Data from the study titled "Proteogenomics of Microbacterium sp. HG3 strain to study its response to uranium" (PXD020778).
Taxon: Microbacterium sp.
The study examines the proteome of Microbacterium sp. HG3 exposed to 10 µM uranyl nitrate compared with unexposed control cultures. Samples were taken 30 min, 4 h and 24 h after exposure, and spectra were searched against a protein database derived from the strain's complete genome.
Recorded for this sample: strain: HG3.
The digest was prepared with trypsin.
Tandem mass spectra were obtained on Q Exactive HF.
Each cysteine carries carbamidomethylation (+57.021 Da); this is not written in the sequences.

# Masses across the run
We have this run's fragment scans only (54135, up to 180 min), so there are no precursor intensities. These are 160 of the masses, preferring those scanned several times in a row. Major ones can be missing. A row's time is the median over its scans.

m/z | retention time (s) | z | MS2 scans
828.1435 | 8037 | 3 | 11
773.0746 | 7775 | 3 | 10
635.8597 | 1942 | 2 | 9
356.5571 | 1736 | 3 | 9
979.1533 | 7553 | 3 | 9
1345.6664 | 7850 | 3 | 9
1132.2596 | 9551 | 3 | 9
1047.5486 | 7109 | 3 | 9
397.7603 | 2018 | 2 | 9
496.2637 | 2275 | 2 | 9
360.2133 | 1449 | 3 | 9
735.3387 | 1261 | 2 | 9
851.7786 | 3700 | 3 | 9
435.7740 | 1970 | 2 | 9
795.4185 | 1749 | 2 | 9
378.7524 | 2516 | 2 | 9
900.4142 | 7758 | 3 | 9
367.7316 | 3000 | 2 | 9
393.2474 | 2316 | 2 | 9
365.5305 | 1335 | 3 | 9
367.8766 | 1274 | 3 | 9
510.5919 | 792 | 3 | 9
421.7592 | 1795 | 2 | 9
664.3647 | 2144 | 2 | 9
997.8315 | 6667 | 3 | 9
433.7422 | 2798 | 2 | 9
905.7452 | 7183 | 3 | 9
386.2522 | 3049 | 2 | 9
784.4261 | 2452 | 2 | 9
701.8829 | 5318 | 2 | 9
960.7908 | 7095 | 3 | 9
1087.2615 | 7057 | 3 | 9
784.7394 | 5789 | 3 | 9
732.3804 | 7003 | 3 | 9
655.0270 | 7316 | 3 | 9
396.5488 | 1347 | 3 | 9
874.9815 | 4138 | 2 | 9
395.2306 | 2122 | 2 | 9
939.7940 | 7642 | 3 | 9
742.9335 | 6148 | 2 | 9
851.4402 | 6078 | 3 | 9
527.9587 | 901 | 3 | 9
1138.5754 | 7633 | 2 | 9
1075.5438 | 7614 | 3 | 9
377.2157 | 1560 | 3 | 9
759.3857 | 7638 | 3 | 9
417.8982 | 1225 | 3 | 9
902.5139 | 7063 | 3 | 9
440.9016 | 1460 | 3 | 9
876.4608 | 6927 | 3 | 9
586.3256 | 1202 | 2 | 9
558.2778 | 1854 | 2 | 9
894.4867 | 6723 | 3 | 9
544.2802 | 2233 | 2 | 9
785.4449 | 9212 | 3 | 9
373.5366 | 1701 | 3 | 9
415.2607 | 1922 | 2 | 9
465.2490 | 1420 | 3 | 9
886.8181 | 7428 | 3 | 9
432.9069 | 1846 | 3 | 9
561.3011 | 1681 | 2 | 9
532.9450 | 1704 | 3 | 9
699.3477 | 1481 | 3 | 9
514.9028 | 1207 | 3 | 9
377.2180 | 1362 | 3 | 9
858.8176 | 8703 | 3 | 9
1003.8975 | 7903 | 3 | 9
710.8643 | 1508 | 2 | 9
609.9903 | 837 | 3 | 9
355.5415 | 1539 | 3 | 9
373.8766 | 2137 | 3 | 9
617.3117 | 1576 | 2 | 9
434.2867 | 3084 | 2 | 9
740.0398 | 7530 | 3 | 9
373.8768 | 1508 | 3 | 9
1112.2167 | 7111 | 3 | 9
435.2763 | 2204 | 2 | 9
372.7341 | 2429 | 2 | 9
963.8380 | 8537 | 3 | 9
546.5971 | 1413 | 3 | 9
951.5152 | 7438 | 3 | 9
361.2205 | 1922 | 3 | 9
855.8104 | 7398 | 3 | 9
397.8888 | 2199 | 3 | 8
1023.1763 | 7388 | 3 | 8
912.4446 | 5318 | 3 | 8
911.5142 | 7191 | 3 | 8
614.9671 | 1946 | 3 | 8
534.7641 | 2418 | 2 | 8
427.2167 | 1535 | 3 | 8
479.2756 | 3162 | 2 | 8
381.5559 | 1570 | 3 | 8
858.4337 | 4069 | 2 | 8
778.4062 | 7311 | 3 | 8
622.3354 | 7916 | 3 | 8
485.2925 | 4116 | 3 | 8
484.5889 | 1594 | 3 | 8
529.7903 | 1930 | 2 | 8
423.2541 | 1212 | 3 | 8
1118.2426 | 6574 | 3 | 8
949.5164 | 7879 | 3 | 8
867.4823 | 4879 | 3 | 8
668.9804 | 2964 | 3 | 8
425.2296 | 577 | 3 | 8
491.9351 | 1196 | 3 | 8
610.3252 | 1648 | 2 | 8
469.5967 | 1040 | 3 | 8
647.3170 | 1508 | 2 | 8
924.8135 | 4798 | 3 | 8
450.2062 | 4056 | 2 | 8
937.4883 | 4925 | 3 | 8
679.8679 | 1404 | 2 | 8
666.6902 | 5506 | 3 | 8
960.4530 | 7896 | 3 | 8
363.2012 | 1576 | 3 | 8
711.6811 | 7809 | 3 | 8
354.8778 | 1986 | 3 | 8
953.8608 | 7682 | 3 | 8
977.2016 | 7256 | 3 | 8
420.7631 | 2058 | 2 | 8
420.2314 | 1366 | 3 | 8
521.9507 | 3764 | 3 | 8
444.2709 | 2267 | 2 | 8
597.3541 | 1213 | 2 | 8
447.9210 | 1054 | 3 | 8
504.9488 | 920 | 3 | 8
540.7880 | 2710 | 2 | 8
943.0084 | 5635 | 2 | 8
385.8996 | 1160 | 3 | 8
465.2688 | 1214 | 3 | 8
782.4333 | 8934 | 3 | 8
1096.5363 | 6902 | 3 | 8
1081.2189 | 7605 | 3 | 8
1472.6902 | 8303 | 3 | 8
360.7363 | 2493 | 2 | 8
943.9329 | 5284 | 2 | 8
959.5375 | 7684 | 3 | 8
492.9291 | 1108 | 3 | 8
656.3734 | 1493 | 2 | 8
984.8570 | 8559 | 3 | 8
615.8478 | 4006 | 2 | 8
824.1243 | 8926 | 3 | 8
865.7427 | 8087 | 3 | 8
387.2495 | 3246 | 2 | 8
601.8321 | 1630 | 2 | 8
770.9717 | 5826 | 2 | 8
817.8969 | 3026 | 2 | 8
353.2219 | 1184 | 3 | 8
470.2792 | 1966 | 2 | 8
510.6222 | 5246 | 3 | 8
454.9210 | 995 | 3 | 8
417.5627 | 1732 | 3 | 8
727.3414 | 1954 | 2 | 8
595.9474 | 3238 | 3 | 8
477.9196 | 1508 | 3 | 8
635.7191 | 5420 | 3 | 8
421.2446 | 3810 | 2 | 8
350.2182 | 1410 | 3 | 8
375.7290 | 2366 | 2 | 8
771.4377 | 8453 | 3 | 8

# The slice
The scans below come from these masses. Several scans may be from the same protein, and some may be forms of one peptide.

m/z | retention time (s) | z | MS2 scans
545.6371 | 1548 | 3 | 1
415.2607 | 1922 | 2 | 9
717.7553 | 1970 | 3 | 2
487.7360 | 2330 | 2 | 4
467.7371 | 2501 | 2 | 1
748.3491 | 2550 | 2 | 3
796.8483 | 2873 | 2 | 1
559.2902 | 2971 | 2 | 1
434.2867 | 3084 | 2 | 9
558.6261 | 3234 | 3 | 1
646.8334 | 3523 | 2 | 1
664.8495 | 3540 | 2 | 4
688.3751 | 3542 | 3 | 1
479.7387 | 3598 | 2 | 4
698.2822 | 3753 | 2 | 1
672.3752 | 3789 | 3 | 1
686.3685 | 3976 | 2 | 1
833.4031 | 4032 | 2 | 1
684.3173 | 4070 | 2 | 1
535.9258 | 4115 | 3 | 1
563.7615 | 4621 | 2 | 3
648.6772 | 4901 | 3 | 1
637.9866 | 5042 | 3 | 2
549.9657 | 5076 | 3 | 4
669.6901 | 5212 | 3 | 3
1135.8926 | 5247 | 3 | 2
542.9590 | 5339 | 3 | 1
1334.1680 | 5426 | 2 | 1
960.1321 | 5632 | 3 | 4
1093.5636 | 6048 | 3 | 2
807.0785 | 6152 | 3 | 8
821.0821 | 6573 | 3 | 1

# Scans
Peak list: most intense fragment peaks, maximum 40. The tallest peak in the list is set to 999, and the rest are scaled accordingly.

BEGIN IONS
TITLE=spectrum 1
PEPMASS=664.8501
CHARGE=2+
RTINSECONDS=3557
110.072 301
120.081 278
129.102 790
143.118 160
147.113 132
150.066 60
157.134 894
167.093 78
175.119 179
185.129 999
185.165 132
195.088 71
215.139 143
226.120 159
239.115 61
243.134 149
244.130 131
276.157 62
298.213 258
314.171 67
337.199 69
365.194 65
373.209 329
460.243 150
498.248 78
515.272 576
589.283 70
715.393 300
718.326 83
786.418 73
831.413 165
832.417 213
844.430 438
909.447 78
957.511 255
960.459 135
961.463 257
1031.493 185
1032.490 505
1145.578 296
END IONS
Proposed sequence: ALLAELEESPEK (prob. 0.99)
Assignments:
147.113: y1
276.157: y2
373.209: y3
460.243: y4
589.283: y5
718.326: y6
831.413: y7
960.459: y8
1031.493: y9
185.129: b2
298.213: b3
129.102: y1-H2O
157.134: a2
314.171: internal LAE
Looks chimeric with: GLGHTGGTLDKLESIPGWR (3+, m/z 665.35): y1 175.119, b4 365.194, y4 515.272, y6 715.393, y7 844.430, b10 909.447

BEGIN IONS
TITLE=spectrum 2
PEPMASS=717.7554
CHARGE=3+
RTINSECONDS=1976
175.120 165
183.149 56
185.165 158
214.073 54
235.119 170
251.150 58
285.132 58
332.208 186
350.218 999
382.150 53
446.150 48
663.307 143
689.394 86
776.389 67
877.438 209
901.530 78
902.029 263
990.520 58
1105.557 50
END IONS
Proposed sequence: VLHPISGRPLVGHVLTTAQR (prob. 0.60)
Assignments:
175.120: y1
689.394: y6
901.530: y17++
350.218: b3
332.208: b3-H2O
185.165: a2
235.119: internal HP
251.150: internal LH
Looks chimeric with: GSDADITIADAGSSR (2+, m/z 718.34): b5 446.150, y7 663.307, y8 776.389, y9 877.438, y10 990.520

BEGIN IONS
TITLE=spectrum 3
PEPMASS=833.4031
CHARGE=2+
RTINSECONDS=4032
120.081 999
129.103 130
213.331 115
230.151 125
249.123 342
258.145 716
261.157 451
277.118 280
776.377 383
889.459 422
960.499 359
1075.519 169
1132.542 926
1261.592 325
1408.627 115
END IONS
Proposed sequence: SGIFEGN[Deamidated]ALTADEVNK (prob. 0.98)
From: 50S ribosomal protein L10 (rplJ, A0ACD4B453, Microbacterium maritypicum)
Assignments:
261.157: y2
776.377: y7
889.459: y8
960.499: y9
1075.519: y10
1132.542: y11
1261.592: y12
258.145: b3
129.103: y1-H2O
230.151: a3
249.123: internal FE-CO
277.118: internal FE
120.081: immonium F

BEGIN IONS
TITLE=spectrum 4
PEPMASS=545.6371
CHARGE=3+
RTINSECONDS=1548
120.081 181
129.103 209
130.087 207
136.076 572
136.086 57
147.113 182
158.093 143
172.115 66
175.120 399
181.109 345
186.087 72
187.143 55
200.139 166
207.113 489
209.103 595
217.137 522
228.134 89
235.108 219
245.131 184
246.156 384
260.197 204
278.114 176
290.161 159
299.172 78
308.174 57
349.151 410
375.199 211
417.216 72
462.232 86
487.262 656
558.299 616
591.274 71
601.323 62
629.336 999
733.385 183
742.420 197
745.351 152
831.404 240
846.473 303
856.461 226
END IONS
Proposed sequence: HAVSLILRPASDEAR (prob. 0.90)
Assignments:
175.120: y1
246.156: y2
375.199: y3
745.351: y7
209.103: b2
308.174: b3
158.093: y1-NH3
290.161: b3-H2O
181.109: a2
Looks chimeric with: AYNLAAPASGR (2+, m/z 545.79): b2 235.108, b3 349.151, y5 487.262, y6 558.299, y7 629.336, y8 742.420, y9 856.461

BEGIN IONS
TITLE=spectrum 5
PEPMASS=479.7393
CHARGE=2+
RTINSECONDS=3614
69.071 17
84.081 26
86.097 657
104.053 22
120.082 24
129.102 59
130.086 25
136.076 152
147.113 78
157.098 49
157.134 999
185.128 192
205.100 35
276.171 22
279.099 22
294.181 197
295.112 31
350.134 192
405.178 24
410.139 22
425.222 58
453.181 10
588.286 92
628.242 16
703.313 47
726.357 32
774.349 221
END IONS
Proposed sequence: AIADYMFK (prob. 0.99)
From: Fructose-bisphosphate aldolase (fba, A0A4Y4B516, Microbacterium maritypicum)
Assignments:
147.113: y1
294.181: y2
425.222: y3
588.286: y4
703.313: y5
774.349: y6
185.128: b2
129.102: y1-H2O
130.086: y1-NH3
276.171: y2-H2O
157.134: a2
279.099: internal DY
295.112: internal YM
350.134: internal ADY
410.139: internal DYM
84.081: immonium K-NH3
86.097: immonium L/I
104.053: immonium M
120.082: immonium F
136.076: immonium Y

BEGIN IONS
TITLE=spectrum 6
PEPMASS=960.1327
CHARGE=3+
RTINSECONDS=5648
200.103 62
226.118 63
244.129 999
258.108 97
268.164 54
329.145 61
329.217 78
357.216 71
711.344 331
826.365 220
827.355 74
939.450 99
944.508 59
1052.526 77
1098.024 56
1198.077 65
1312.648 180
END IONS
Proposed sequence: TAALQEAGGWYDRFPYLIDQASYSR (prob. 0.90)
Assignments:
711.344: y6
826.365: y7
939.450: y8
1052.526: y9
1312.648: y11
244.129: b3
357.216: b4
226.118: b3-H2O
329.217: a4
200.103: internal QA
258.108: internal QE
329.145: internal QEA

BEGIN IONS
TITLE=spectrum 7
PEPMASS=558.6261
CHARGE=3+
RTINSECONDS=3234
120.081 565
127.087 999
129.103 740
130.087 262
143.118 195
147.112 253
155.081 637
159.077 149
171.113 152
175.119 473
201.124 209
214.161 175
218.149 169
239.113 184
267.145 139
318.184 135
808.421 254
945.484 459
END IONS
Proposed sequence: GPSAVAFVHGDFVATAK (prob. 0.90)
From: 50S ribosomal protein L10 (rplJ, A0ACD4B453, Microbacterium maritypicum)
Assignments:
147.112: y1
218.149: y2
808.421: y8
945.484: y9
155.081: b2
129.103: y1-H2O
130.087: y1-NH3
201.124: y2-NH3
127.087: a2
143.118: internal AV-CO
159.077: internal SA
171.113: internal AV
318.184: internal VAF
120.081: immonium F

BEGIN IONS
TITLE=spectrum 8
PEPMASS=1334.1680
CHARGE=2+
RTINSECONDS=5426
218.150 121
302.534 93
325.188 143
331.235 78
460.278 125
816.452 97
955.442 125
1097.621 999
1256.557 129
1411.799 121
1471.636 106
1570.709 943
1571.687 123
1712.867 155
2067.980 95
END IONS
Proposed sequence: NPIFQSHMWDGSAVPLAENIEIAK (prob. 0.90)
From: Fructose-bisphosphate aldolase (fba, A0A4Y4B516, Microbacterium maritypicum)
Assignments:
218.150: y2
331.235: y3
460.278: y4
816.452: y7
1097.621: y10
1411.799: y14
1712.867: y16
325.188: b3
955.442: b8
1256.557: b10
1471.636: b13
1570.709: b14

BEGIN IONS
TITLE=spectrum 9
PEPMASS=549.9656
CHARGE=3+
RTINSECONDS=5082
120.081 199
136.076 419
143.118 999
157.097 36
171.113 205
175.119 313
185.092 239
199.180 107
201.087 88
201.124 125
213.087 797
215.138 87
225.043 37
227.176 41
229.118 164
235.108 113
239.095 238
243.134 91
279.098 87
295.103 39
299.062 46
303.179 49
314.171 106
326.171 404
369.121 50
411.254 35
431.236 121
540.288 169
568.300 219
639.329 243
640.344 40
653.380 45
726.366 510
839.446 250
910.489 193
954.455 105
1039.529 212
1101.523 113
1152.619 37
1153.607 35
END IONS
Proposed sequence: GIPDLLEAISAHQQR (prob. 0.99)
Assignments:
175.119: y1
303.179: y2
431.236: y3
568.300: y4
639.329: y5
726.366: y6
839.446: y7
910.489: y8
1039.529: y9
1152.619: y10
171.113: b2
143.118: a2
185.092: internal PD-CO
199.180: internal LL-CO
201.087: internal EA
201.124: internal IS
213.087: internal PD
215.138: internal LE-CO
227.176: internal LL
229.118: internal DL
243.134: internal LE
314.171: internal LEA
326.171: internal IPD

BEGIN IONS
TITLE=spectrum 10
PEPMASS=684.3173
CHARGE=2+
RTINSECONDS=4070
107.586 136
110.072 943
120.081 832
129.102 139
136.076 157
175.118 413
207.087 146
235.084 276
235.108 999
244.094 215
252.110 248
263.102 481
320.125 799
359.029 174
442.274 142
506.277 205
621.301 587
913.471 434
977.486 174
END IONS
Proposed sequence: DFGADQLDAM[Oxidation]LR (prob. 0.99)
Assignments:
175.118: y1
506.277: y4
621.301: y5
977.486: y8
263.102: b2
320.125: b3
442.274: y4-CH4SO
913.471: y8-CH4SO
235.108: a2
244.094: internal DQ
120.081: immonium F

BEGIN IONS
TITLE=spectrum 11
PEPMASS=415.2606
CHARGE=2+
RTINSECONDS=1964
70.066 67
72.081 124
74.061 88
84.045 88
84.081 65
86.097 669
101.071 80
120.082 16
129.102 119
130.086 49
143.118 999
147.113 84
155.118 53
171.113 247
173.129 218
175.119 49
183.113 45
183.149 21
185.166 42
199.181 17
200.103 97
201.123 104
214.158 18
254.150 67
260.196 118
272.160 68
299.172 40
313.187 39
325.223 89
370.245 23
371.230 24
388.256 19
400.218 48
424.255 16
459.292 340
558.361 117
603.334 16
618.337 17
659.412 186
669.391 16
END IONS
Proposed sequence: GLTVAQLK (prob. 0.99)
From: 50S ribosomal protein L10 (rplJ, A0ACD4B453, Microbacterium maritypicum)
Assignments:
147.113: y1
260.196: y2
388.256: y3
459.292: y4
558.361: y5
659.412: y6
171.113: b2
272.160: b3
371.230: b4
129.102: y1-H2O
130.086: y1-NH3
370.245: y3-H2O
254.150: b3-H2O
424.255: b5-H2O
143.118: a2
173.129: internal TV-CO
183.113: internal TV-H2O
200.103: internal AQ
201.123: internal TV
299.172: internal VAQ
313.187: internal AQL
400.218: internal TVAQ
72.081: immonium V
74.061: immonium T
84.045: immonium Q-NH3
84.081: immonium K-NH3
86.097: immonium L/I
101.071: immonium Q

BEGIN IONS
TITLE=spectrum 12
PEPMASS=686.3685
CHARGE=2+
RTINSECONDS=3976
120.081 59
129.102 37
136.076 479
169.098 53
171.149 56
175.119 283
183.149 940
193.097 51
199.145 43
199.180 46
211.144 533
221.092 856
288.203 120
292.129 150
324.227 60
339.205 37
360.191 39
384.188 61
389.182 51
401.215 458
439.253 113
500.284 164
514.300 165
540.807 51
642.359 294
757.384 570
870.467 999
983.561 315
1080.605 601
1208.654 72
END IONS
Proposed sequence: YGAPILDQLPER (prob. 0.99)
From: DUF1972 domain-containing protein (NMQ05_02745, A0ACD4B720, Microbacterium maritypicum)
Assignments:
175.119: y1
401.215: y3
514.300: y4
642.359: y5
757.384: y6
870.467: y7
983.561: y8
1080.605: y9
540.807: y9++
1208.654: y11
221.092: b2
292.129: b3
389.182: b4
384.188: y3-NH3
193.097: a2
169.098: internal AP
183.149: internal PI-CO
211.144: internal PI
324.227: internal PIL
339.205: internal QLP
439.253: internal PILD
136.076: immonium Y

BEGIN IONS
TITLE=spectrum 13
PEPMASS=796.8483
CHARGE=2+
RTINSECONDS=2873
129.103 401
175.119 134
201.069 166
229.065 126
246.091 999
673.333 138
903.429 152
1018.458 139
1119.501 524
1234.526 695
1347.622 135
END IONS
Proposed sequence: MNIDTDTQ[Deamidated]YAYTR (prob. 0.98)
From: Fructose-bisphosphate aldolase (fba, A0A4Y4B516, Microbacterium maritypicum)
Assignments:
175.119: y1
673.333: y5
903.429: y7
1018.458: y8
1119.501: y9
1234.526: y10
1347.622: y11
246.091: b2
229.065: b2-NH3

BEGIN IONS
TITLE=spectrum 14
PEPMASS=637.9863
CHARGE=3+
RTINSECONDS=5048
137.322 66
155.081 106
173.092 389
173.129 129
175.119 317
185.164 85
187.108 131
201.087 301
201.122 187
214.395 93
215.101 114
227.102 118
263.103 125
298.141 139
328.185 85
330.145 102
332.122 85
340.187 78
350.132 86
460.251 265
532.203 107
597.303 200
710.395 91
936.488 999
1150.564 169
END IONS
Proposed sequence: EAFDSLVDVPEIHGLDR (prob. 0.90)
Assignments:
175.119: y1
460.251: y4
710.395: y6
936.488: y8
201.087: b2
330.145: b3-H2O
532.203: b5-H2O
173.092: a2
173.129: internal SL-CO
187.108: internal VD-CO
201.122: internal SL
215.101: internal VD
227.102: internal PE
263.103: internal FD
328.185: internal LVD
332.122: internal FDS-H2O
340.187: internal PEI
350.132: internal FDS

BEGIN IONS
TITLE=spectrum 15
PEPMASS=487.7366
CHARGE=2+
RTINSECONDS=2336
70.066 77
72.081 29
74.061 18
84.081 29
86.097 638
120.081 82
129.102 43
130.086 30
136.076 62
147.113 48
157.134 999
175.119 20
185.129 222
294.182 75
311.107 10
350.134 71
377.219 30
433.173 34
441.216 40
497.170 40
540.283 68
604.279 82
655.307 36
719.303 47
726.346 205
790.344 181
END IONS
Against scan 5, the neutral mass is about 15.99 Da heavier. The peaks in common include that scan's b2, y1 and y2. Moved by the same mass: scan 5's y3 to 441.216, y4 to 604.279, y5 to 719.303, y6 to 790.344.
Proposed sequence: AIADYM[Oxidation]FK (prob. 0.99)
From: Fructose-bisphosphate aldolase (fba, A0A4Y4B516, Microbacterium maritypicum)
Assignments:
147.113: y1
294.182: y2
441.216: y3
604.279: y4
719.303: y5
790.344: y6
185.129: b2
129.102: y1-H2O
130.086: y1-NH3
377.219: y3-CH4SO
540.283: y4-CH4SO
655.307: y5-CH4SO
726.346: y6-CH4SO
157.134: a2
311.107: internal YM[Oxidation]
350.134: internal ADY
497.170: internal ADYM[Oxidation]
84.081: immonium K-NH3
86.097: immonium L/I
120.081: immonium F
136.076: immonium Y

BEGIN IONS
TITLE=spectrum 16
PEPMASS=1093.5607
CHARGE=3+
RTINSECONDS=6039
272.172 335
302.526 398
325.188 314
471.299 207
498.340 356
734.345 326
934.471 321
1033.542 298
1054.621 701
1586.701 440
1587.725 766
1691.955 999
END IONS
Proposed sequence: NPIFQSHM[Oxidation]WDGSAVPLAENIEIAKDLLPR selected as M+1 (prob. 0.55)
From: Fructose-bisphosphate aldolase (fba, A0A4Y4B516, Microbacterium maritypicum), if the peptide is right
Assignments:
272.172: y2
498.340: y4
1054.621: y9
1691.955: y15
325.188: b3
1586.701: b14

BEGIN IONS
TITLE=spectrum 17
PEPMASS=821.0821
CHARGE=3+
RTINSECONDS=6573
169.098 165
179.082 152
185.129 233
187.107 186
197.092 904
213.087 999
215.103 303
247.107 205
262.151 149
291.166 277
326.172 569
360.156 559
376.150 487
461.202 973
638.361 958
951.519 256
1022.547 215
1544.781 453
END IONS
Proposed sequence: [Acetyl]-ATYTLPDLPYDFAALEPHISGK (prob. 0.90)
From: Superoxide dismutase (NMQ05_07460, A0ACD4B9N3, Microbacterium maritypicum)
Assignments:
291.166: y3
638.361: y6
951.519: y9
1022.547: y10
1544.781: y14
215.103: b2
262.151: y5-H2O++
197.092: b2-H2O
360.156: b3-H2O
461.202: b4-H2O
187.107: a2
185.129: internal AL
213.087: internal PD
326.172: internal LPD
376.150: internal PYD

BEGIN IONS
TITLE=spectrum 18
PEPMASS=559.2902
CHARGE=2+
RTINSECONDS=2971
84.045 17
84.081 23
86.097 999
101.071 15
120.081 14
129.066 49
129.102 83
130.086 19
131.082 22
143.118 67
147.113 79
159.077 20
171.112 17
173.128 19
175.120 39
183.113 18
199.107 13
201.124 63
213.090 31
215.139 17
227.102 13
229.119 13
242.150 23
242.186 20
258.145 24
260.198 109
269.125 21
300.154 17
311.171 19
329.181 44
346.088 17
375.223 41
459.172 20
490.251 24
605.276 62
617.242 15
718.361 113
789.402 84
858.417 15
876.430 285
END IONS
Proposed sequence: AGISALDDDLK (prob. 0.99)
From: 50S ribosomal protein L10 (rplJ, A0ACD4B453, Microbacterium maritypicum)
Assignments:
147.113: y1
260.198: y2
375.223: y3
490.251: y4
605.276: y5
718.361: y6
789.402: y7
876.430: y8
129.066: b2
242.150: b3
329.181: b4
129.102: y1-H2O
130.086: y1-NH3
242.186: y2-H2O
858.417: y8-H2O
311.171: b4-H2O
101.071: a2
131.082: internal SA-CO
143.118: internal GI-CO
159.077: internal SA
171.112: internal GI
173.128: internal IS-CO
183.113: internal IS-H2O
201.124: internal IS
229.119: internal LD
258.145: internal GIS
300.154: internal ALD
346.088: internal DDD
459.172: internal LDDD
84.081: immonium K-NH3
86.097: immonium L/I

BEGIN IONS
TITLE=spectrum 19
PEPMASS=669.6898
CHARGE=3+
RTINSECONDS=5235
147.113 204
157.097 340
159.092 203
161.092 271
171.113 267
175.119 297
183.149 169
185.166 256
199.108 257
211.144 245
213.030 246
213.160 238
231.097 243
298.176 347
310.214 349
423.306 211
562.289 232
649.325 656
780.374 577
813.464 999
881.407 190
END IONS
Proposed sequence: GVSPLVLVPTYTMSTSQAR (prob. 0.90)
Assignments:
175.119: y1
562.289: y5
649.325: y6
780.374: y7
881.407: y8
157.097: b2
298.176: internal SPL
310.214: internal PLV

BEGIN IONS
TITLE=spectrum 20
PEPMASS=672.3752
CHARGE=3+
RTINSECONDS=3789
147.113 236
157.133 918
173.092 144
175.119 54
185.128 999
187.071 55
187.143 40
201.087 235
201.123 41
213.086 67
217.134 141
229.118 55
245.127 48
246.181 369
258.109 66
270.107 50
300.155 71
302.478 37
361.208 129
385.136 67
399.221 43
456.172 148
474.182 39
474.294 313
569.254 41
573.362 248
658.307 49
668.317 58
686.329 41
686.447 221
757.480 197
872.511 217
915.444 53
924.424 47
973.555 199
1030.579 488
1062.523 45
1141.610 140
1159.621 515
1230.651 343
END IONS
Proposed sequence: no reliable match

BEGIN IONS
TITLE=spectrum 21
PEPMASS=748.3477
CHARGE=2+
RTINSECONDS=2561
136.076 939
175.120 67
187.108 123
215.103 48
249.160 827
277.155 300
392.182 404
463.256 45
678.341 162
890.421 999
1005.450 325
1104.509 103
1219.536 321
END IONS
Proposed sequence: YLDVDPDATETTR (prob. 0.99)
Assignments:
175.120: y1
678.341: y6
890.421: y8
1005.450: y9
1104.509: y10
1219.536: y11
277.155: b2
392.182: b3
249.160: a2
187.108: internal DV-CO
215.103: internal DV
136.076: immonium Y

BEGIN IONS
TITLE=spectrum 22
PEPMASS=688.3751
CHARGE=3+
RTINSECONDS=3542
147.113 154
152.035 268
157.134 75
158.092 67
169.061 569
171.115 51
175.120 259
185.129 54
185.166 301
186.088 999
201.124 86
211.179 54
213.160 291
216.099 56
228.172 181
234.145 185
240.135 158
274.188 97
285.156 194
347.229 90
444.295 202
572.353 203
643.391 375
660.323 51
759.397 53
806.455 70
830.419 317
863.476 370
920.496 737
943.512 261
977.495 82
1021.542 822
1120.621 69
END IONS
Proposed sequence: AEKETTVALVTGGYAQGIVR (prob. 0.99)
Assignments:
175.120: y1
274.188: y2
444.295: y4
572.353: y5
643.391: y6
806.455: y7
863.476: y8
920.496: y9
1021.542: y10
1120.621: y11
660.323: b6
759.397: b7
943.512: b9
158.092: y1-NH3
157.134: internal AL-CO
171.115: internal VA
185.129: internal AL
185.166: internal LV-CO
186.088: internal QG
201.124: internal TV
213.160: internal LV
216.099: internal TGG

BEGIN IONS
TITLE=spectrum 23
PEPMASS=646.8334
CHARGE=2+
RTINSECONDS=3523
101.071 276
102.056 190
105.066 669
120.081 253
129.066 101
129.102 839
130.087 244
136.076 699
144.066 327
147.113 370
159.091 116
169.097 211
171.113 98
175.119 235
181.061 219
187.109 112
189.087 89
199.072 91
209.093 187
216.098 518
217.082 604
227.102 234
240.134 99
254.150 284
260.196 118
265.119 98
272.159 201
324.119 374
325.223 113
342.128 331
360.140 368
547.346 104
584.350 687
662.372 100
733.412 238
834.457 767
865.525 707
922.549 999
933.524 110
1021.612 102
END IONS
Proposed sequence: [Acetyl]-TTDVTADTSVIK (prob. 0.99)
Assignments:
147.113: y1
260.196: y2
547.346: y5
662.372: y6
733.412: y7
834.457: y8
933.524: y9
144.066: b1
360.140: b3
129.102: y1-H2O
130.087: y1-NH3
227.102: b2-H2O
342.128: b3-H2O
Looks chimeric with: IGTVGPALPGVGVR (2+, m/z 646.89): b2 171.113, y1 175.119, b3 272.159, y6 584.350, y9 865.525, y10 922.549, y11 1021.612

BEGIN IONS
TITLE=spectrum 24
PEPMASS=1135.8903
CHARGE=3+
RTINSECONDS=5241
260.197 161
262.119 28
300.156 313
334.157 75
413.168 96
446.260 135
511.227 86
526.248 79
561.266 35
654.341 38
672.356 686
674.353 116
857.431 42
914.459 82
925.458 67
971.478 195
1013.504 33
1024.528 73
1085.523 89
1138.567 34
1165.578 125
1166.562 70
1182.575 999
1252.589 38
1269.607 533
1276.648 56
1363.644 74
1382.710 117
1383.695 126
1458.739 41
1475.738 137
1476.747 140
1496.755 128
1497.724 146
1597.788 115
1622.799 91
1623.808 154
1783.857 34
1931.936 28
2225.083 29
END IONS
Proposed sequence: DLAFNLGGHVNHSIFWTNLSPNGGGQPEGELK (prob. 0.99)
From: Superoxide dismutase (NMQ05_07460, A0ACD4B9N3, Microbacterium maritypicum)
Assignments:
260.197: y2
446.260: y4
672.356: y6
857.431: y8
914.459: y9
971.478: y10
1085.523: y11
1182.575: y12
1269.607: y13
1382.710: y14
1496.755: y15
1597.788: y16
1783.857: y17
300.156: b3
561.266: b5
674.353: b6
925.458: b9
1024.528: b10
1138.567: b11
1475.738: b14
1622.799: b15
654.341: y6-H2O
1252.589: y13-NH3
1013.504: y19-H2O++
262.119: internal FN
334.157: internal FW
413.168: internal PEGE
511.227: internal PNGGGQ
526.248: internal PEGEL
1476.747: b14 M+1
1623.808: b15 M+1

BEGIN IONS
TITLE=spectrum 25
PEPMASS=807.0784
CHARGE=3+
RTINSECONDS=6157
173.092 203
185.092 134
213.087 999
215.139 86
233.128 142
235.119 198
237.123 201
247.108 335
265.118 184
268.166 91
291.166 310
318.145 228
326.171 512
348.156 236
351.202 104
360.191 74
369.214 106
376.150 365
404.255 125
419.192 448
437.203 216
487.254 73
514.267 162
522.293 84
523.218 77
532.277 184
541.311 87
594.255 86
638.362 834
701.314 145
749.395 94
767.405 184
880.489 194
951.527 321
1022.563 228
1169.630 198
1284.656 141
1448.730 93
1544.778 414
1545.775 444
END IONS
Against scan 17, this peptide measures about 42.01 Da lighter. Recurring here: scan 17's y3, y6, y9, y10 and y14. Moved by the same mass: scan 17's b2 to 173.092.
Proposed sequence: ATYTLPDLPYDFAALEPHISGK (prob. 0.99)
From: Superoxide dismutase (NMQ05_07460, A0ACD4B9N3, Microbacterium maritypicum)
Assignments:
291.166: y3
404.255: y4
541.311: y5
638.362: y6
767.405: y7
880.489: y8
951.527: y9
1022.563: y10
1169.630: y11
1284.656: y12
1544.778: y14
173.092: b2
437.203: b4
749.395: y7-H2O
318.145: b3-H2O
419.192: b4-H2O
532.277: b5-H2O
185.092: internal PD-CO
213.087: internal PD
215.139: internal TL
235.119: internal PH
237.123: internal TY-CO
247.108: internal TY-H2O
265.118: internal TY
326.171: internal LPD
376.150: internal PYD
523.218: internal PYDF
594.255: internal PYDFA
701.314: internal PDLPYD
1545.775: y14 M+1

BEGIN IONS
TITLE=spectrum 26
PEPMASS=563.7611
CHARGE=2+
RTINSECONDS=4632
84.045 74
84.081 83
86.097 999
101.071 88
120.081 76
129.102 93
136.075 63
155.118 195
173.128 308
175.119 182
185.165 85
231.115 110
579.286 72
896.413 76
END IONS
Proposed sequence: VMMWAAFDR (prob. 0.90)
From: Glycoside hydrolase family 15 protein (PWF71_00780, A0AAJ6ANQ1, Microbacterium maritypicum)
Assignments:
175.119: y1
579.286: y5
896.413: y7
231.115: b2
120.081: immonium F

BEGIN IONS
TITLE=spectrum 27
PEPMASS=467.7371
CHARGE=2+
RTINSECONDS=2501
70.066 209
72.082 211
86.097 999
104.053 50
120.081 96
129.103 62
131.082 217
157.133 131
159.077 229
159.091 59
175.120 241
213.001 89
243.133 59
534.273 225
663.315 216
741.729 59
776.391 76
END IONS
Proposed sequence: SALEMIDR (prob. 0.99)
Assignments:
175.120: y1
534.273: y4
663.315: y5
159.077: b2
131.082: a2
243.133: internal LE
86.097: immonium L/I
104.053: immonium M

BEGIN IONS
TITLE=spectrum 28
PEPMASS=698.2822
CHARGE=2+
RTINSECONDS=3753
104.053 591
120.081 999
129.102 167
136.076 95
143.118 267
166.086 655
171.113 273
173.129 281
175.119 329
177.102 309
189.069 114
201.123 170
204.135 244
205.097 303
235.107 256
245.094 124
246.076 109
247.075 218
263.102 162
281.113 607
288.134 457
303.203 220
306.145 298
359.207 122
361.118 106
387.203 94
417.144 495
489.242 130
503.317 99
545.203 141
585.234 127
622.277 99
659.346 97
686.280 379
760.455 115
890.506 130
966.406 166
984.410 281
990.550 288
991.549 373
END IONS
Proposed sequence: TPAPM[Oxidation]GDPSGGMDF (prob. 0.90)
Assignments:
166.086: y1
281.113: y2
686.280: b7
984.410: b11
263.102: y2-H2O
966.406: b11-H2O
171.113: a2
361.118: internal GGMD
417.144: internal PM[Oxidation]GD
545.203: internal PSGGMD
585.234: internal PAPM[Oxidation]GD
104.053: immonium M
120.081: immonium F
Looks chimeric with: GFTVTESGITVVGK (2+, m/z 697.88): y2 204.135, b2 205.097, y3 303.203, b3 306.145, y5 503.317, y8 760.455, y10 990.550

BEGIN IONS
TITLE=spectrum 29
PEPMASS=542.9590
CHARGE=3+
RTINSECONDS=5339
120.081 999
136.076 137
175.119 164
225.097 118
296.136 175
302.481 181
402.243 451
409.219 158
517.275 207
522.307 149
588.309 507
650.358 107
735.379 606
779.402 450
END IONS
Proposed sequence: SHALLQELFADVGAR (prob. 0.99)
Assignments:
175.119: y1
402.243: y4
517.275: y5
588.309: y6
735.379: y7
225.097: b2
296.136: b3
409.219: b4
522.307: b5
650.358: b6
779.402: b7
120.081: immonium F

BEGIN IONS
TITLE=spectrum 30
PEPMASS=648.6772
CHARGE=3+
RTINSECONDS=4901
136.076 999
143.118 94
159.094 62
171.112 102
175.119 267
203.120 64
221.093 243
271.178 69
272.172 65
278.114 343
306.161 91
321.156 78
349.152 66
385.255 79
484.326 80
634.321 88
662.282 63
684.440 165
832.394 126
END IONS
Proposed sequence: GRGEDFVAVDDVSLVIPR (prob. 0.90)
From: ABC transporter ATP-binding protein (PWF71_04035, A0AAJ5VCQ4, Microbacterium maritypicum)
Assignments:
175.119: y1
272.172: y2
385.255: y3
484.326: y4
684.440: y6
832.394: b8

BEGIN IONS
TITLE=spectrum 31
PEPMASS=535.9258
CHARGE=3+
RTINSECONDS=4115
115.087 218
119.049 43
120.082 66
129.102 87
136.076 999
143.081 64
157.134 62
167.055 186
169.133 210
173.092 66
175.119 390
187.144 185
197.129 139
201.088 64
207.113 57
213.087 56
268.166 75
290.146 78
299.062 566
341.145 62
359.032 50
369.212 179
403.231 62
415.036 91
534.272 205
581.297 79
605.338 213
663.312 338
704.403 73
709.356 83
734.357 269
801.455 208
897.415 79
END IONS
Proposed sequence: PVATPDQYAEMLDR (prob. 0.99)
From: Fructose-bisphosphate aldolase (fba, A0A4Y4B516, Microbacterium maritypicum)
Assignments:
175.119: y1
290.146: y2
403.231: y3
534.272: y4
663.312: y5
734.357: y6
897.415: y7
197.129: b2
268.166: b3
369.212: b4
581.297: b6
709.356: b7
169.133: a2
173.092: internal AT
201.088: internal AE
213.087: internal PD
341.145: internal PDQ
136.076: immonium Y

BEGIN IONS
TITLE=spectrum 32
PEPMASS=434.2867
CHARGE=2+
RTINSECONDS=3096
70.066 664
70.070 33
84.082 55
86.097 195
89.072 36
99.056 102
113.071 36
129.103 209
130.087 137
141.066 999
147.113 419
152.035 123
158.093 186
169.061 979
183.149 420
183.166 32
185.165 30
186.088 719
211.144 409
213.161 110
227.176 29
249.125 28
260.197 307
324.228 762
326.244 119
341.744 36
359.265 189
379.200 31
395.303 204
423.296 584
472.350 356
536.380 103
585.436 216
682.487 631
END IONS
Proposed sequence: ANPLLVIK (prob. 0.99)
From: 50S ribosomal protein L10 (rplJ, A0ACD4B453, Microbacterium maritypicum)
Assignments:
147.113: y1
260.197: y2
359.265: y3
472.350: y4
585.436: y5
682.487: y6
341.744: y6++
186.088: b2
129.103: y1-H2O
130.087: y1-NH3
169.061: b2-NH3
379.200: b4-NH3
158.093: a2
183.149: internal PL-CO
185.165: internal LV-CO
211.144: internal PL
213.161: internal LV
227.176: internal LL
324.228: internal PLL
326.244: internal LLV
423.296: internal PLLV
536.380: internal PLLVI
70.066: immonium P
84.082: immonium K-NH3
86.097: immonium L/I

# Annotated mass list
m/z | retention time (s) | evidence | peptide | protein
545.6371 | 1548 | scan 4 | HAVSLILRPASDEAR | -
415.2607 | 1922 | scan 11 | GLTVAQLK | rplJ
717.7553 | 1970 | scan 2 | VLHPISGRPLVGHVLTTAQR (uncertain) | -
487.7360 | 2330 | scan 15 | AIADYM[Oxidation]FK | fba
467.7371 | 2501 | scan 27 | SALEMIDR | -
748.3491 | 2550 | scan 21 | YLDVDPDATETTR | -
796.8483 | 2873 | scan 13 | MNIDTDTQ[Deamidated]YAYTR | fba
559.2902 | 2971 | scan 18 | AGISALDDDLK | rplJ
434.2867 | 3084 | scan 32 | ANPLLVIK | rplJ
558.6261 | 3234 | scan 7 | GPSAVAFVHGDFVATAK | rplJ
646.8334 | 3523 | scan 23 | [Acetyl]-TTDVTADTSVIK | -
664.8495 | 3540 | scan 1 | ALLAELEESPEK | -
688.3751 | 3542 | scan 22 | AEKETTVALVTGGYAQGIVR | -
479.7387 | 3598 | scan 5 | AIADYMFK | fba
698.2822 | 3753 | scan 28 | TPAPM[Oxidation]GDPSGGMDF | -
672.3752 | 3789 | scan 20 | no label | -
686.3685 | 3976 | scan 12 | YGAPILDQLPER | DUF1972 domain-containing protein (A0ACD4B720)
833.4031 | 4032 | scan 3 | SGIFEGN[Deamidated]ALTADEVNK | rplJ
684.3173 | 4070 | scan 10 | DFGADQLDAM[Oxidation]LR | -
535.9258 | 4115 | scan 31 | PVATPDQYAEMLDR | fba
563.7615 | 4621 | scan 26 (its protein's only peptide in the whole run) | VMMWAAFDR | Glycoside hydrolase family 15 protein (A0AAJ6ANQ1) (rests on one peptide)
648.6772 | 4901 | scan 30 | GRGEDFVAVDDVSLVIPR | ABC transporter ATP-binding protein (A0AAJ5VCQ4)
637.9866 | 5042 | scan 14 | EAFDSLVDVPEIHGLDR | -
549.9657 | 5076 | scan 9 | GIPDLLEAISAHQQR | -
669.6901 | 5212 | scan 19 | GVSPLVLVPTYTMSTSQAR | -
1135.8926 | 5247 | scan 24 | DLAFNLGGHVNHSIFWTNLSPNGGGQPEGELK | Superoxide dismutase (A0ACD4B9N3)
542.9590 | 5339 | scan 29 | SHALLQELFADVGAR | -
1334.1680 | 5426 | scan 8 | NPIFQSHMWDGSAVPLAENIEIAK | fba
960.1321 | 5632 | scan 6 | TAALQEAGGWYDRFPYLIDQASYSR | -
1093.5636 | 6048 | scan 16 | NPIFQSHM[Oxidation]WDGSAVPLAENIEIAKDLLPR selected as M+1 (uncertain) | fba, if the peptide is right
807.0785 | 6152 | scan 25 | ATYTLPDLPYDFAALEPHISGK | Superoxide dismutase (A0ACD4B9N3)
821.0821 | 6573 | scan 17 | [Acetyl]-ATYTLPDLPYDFAALEPHISGK | Superoxide dismutase (A0ACD4B9N3)

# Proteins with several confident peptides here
- Scans 3, 7, 11, 18 and 32: 5 peptides of 50S ribosomal protein L10 (rplJ, A0ACD4B453, Microbacterium maritypicum). These scans cover residues 28-35, 62-89 and 97-120 of its 162 residues.
- Scans 5, 8, 13, 15 and 31: 4 peptides of Fructose-bisphosphate aldolase (fba, A0A4Y4B516, Microbacterium maritypicum). These scans cover residues 2-15, 122-145 and 272-292 of its 342 residues. Scan 16 may belong here too.
- Scans 17, 24 and 25: 2 peptides of Superoxide dismutase (NMQ05_07460, A0ACD4B9N3, Microbacterium maritypicum). These scans cover residues 2-23 and 65-96 of its 208 residues.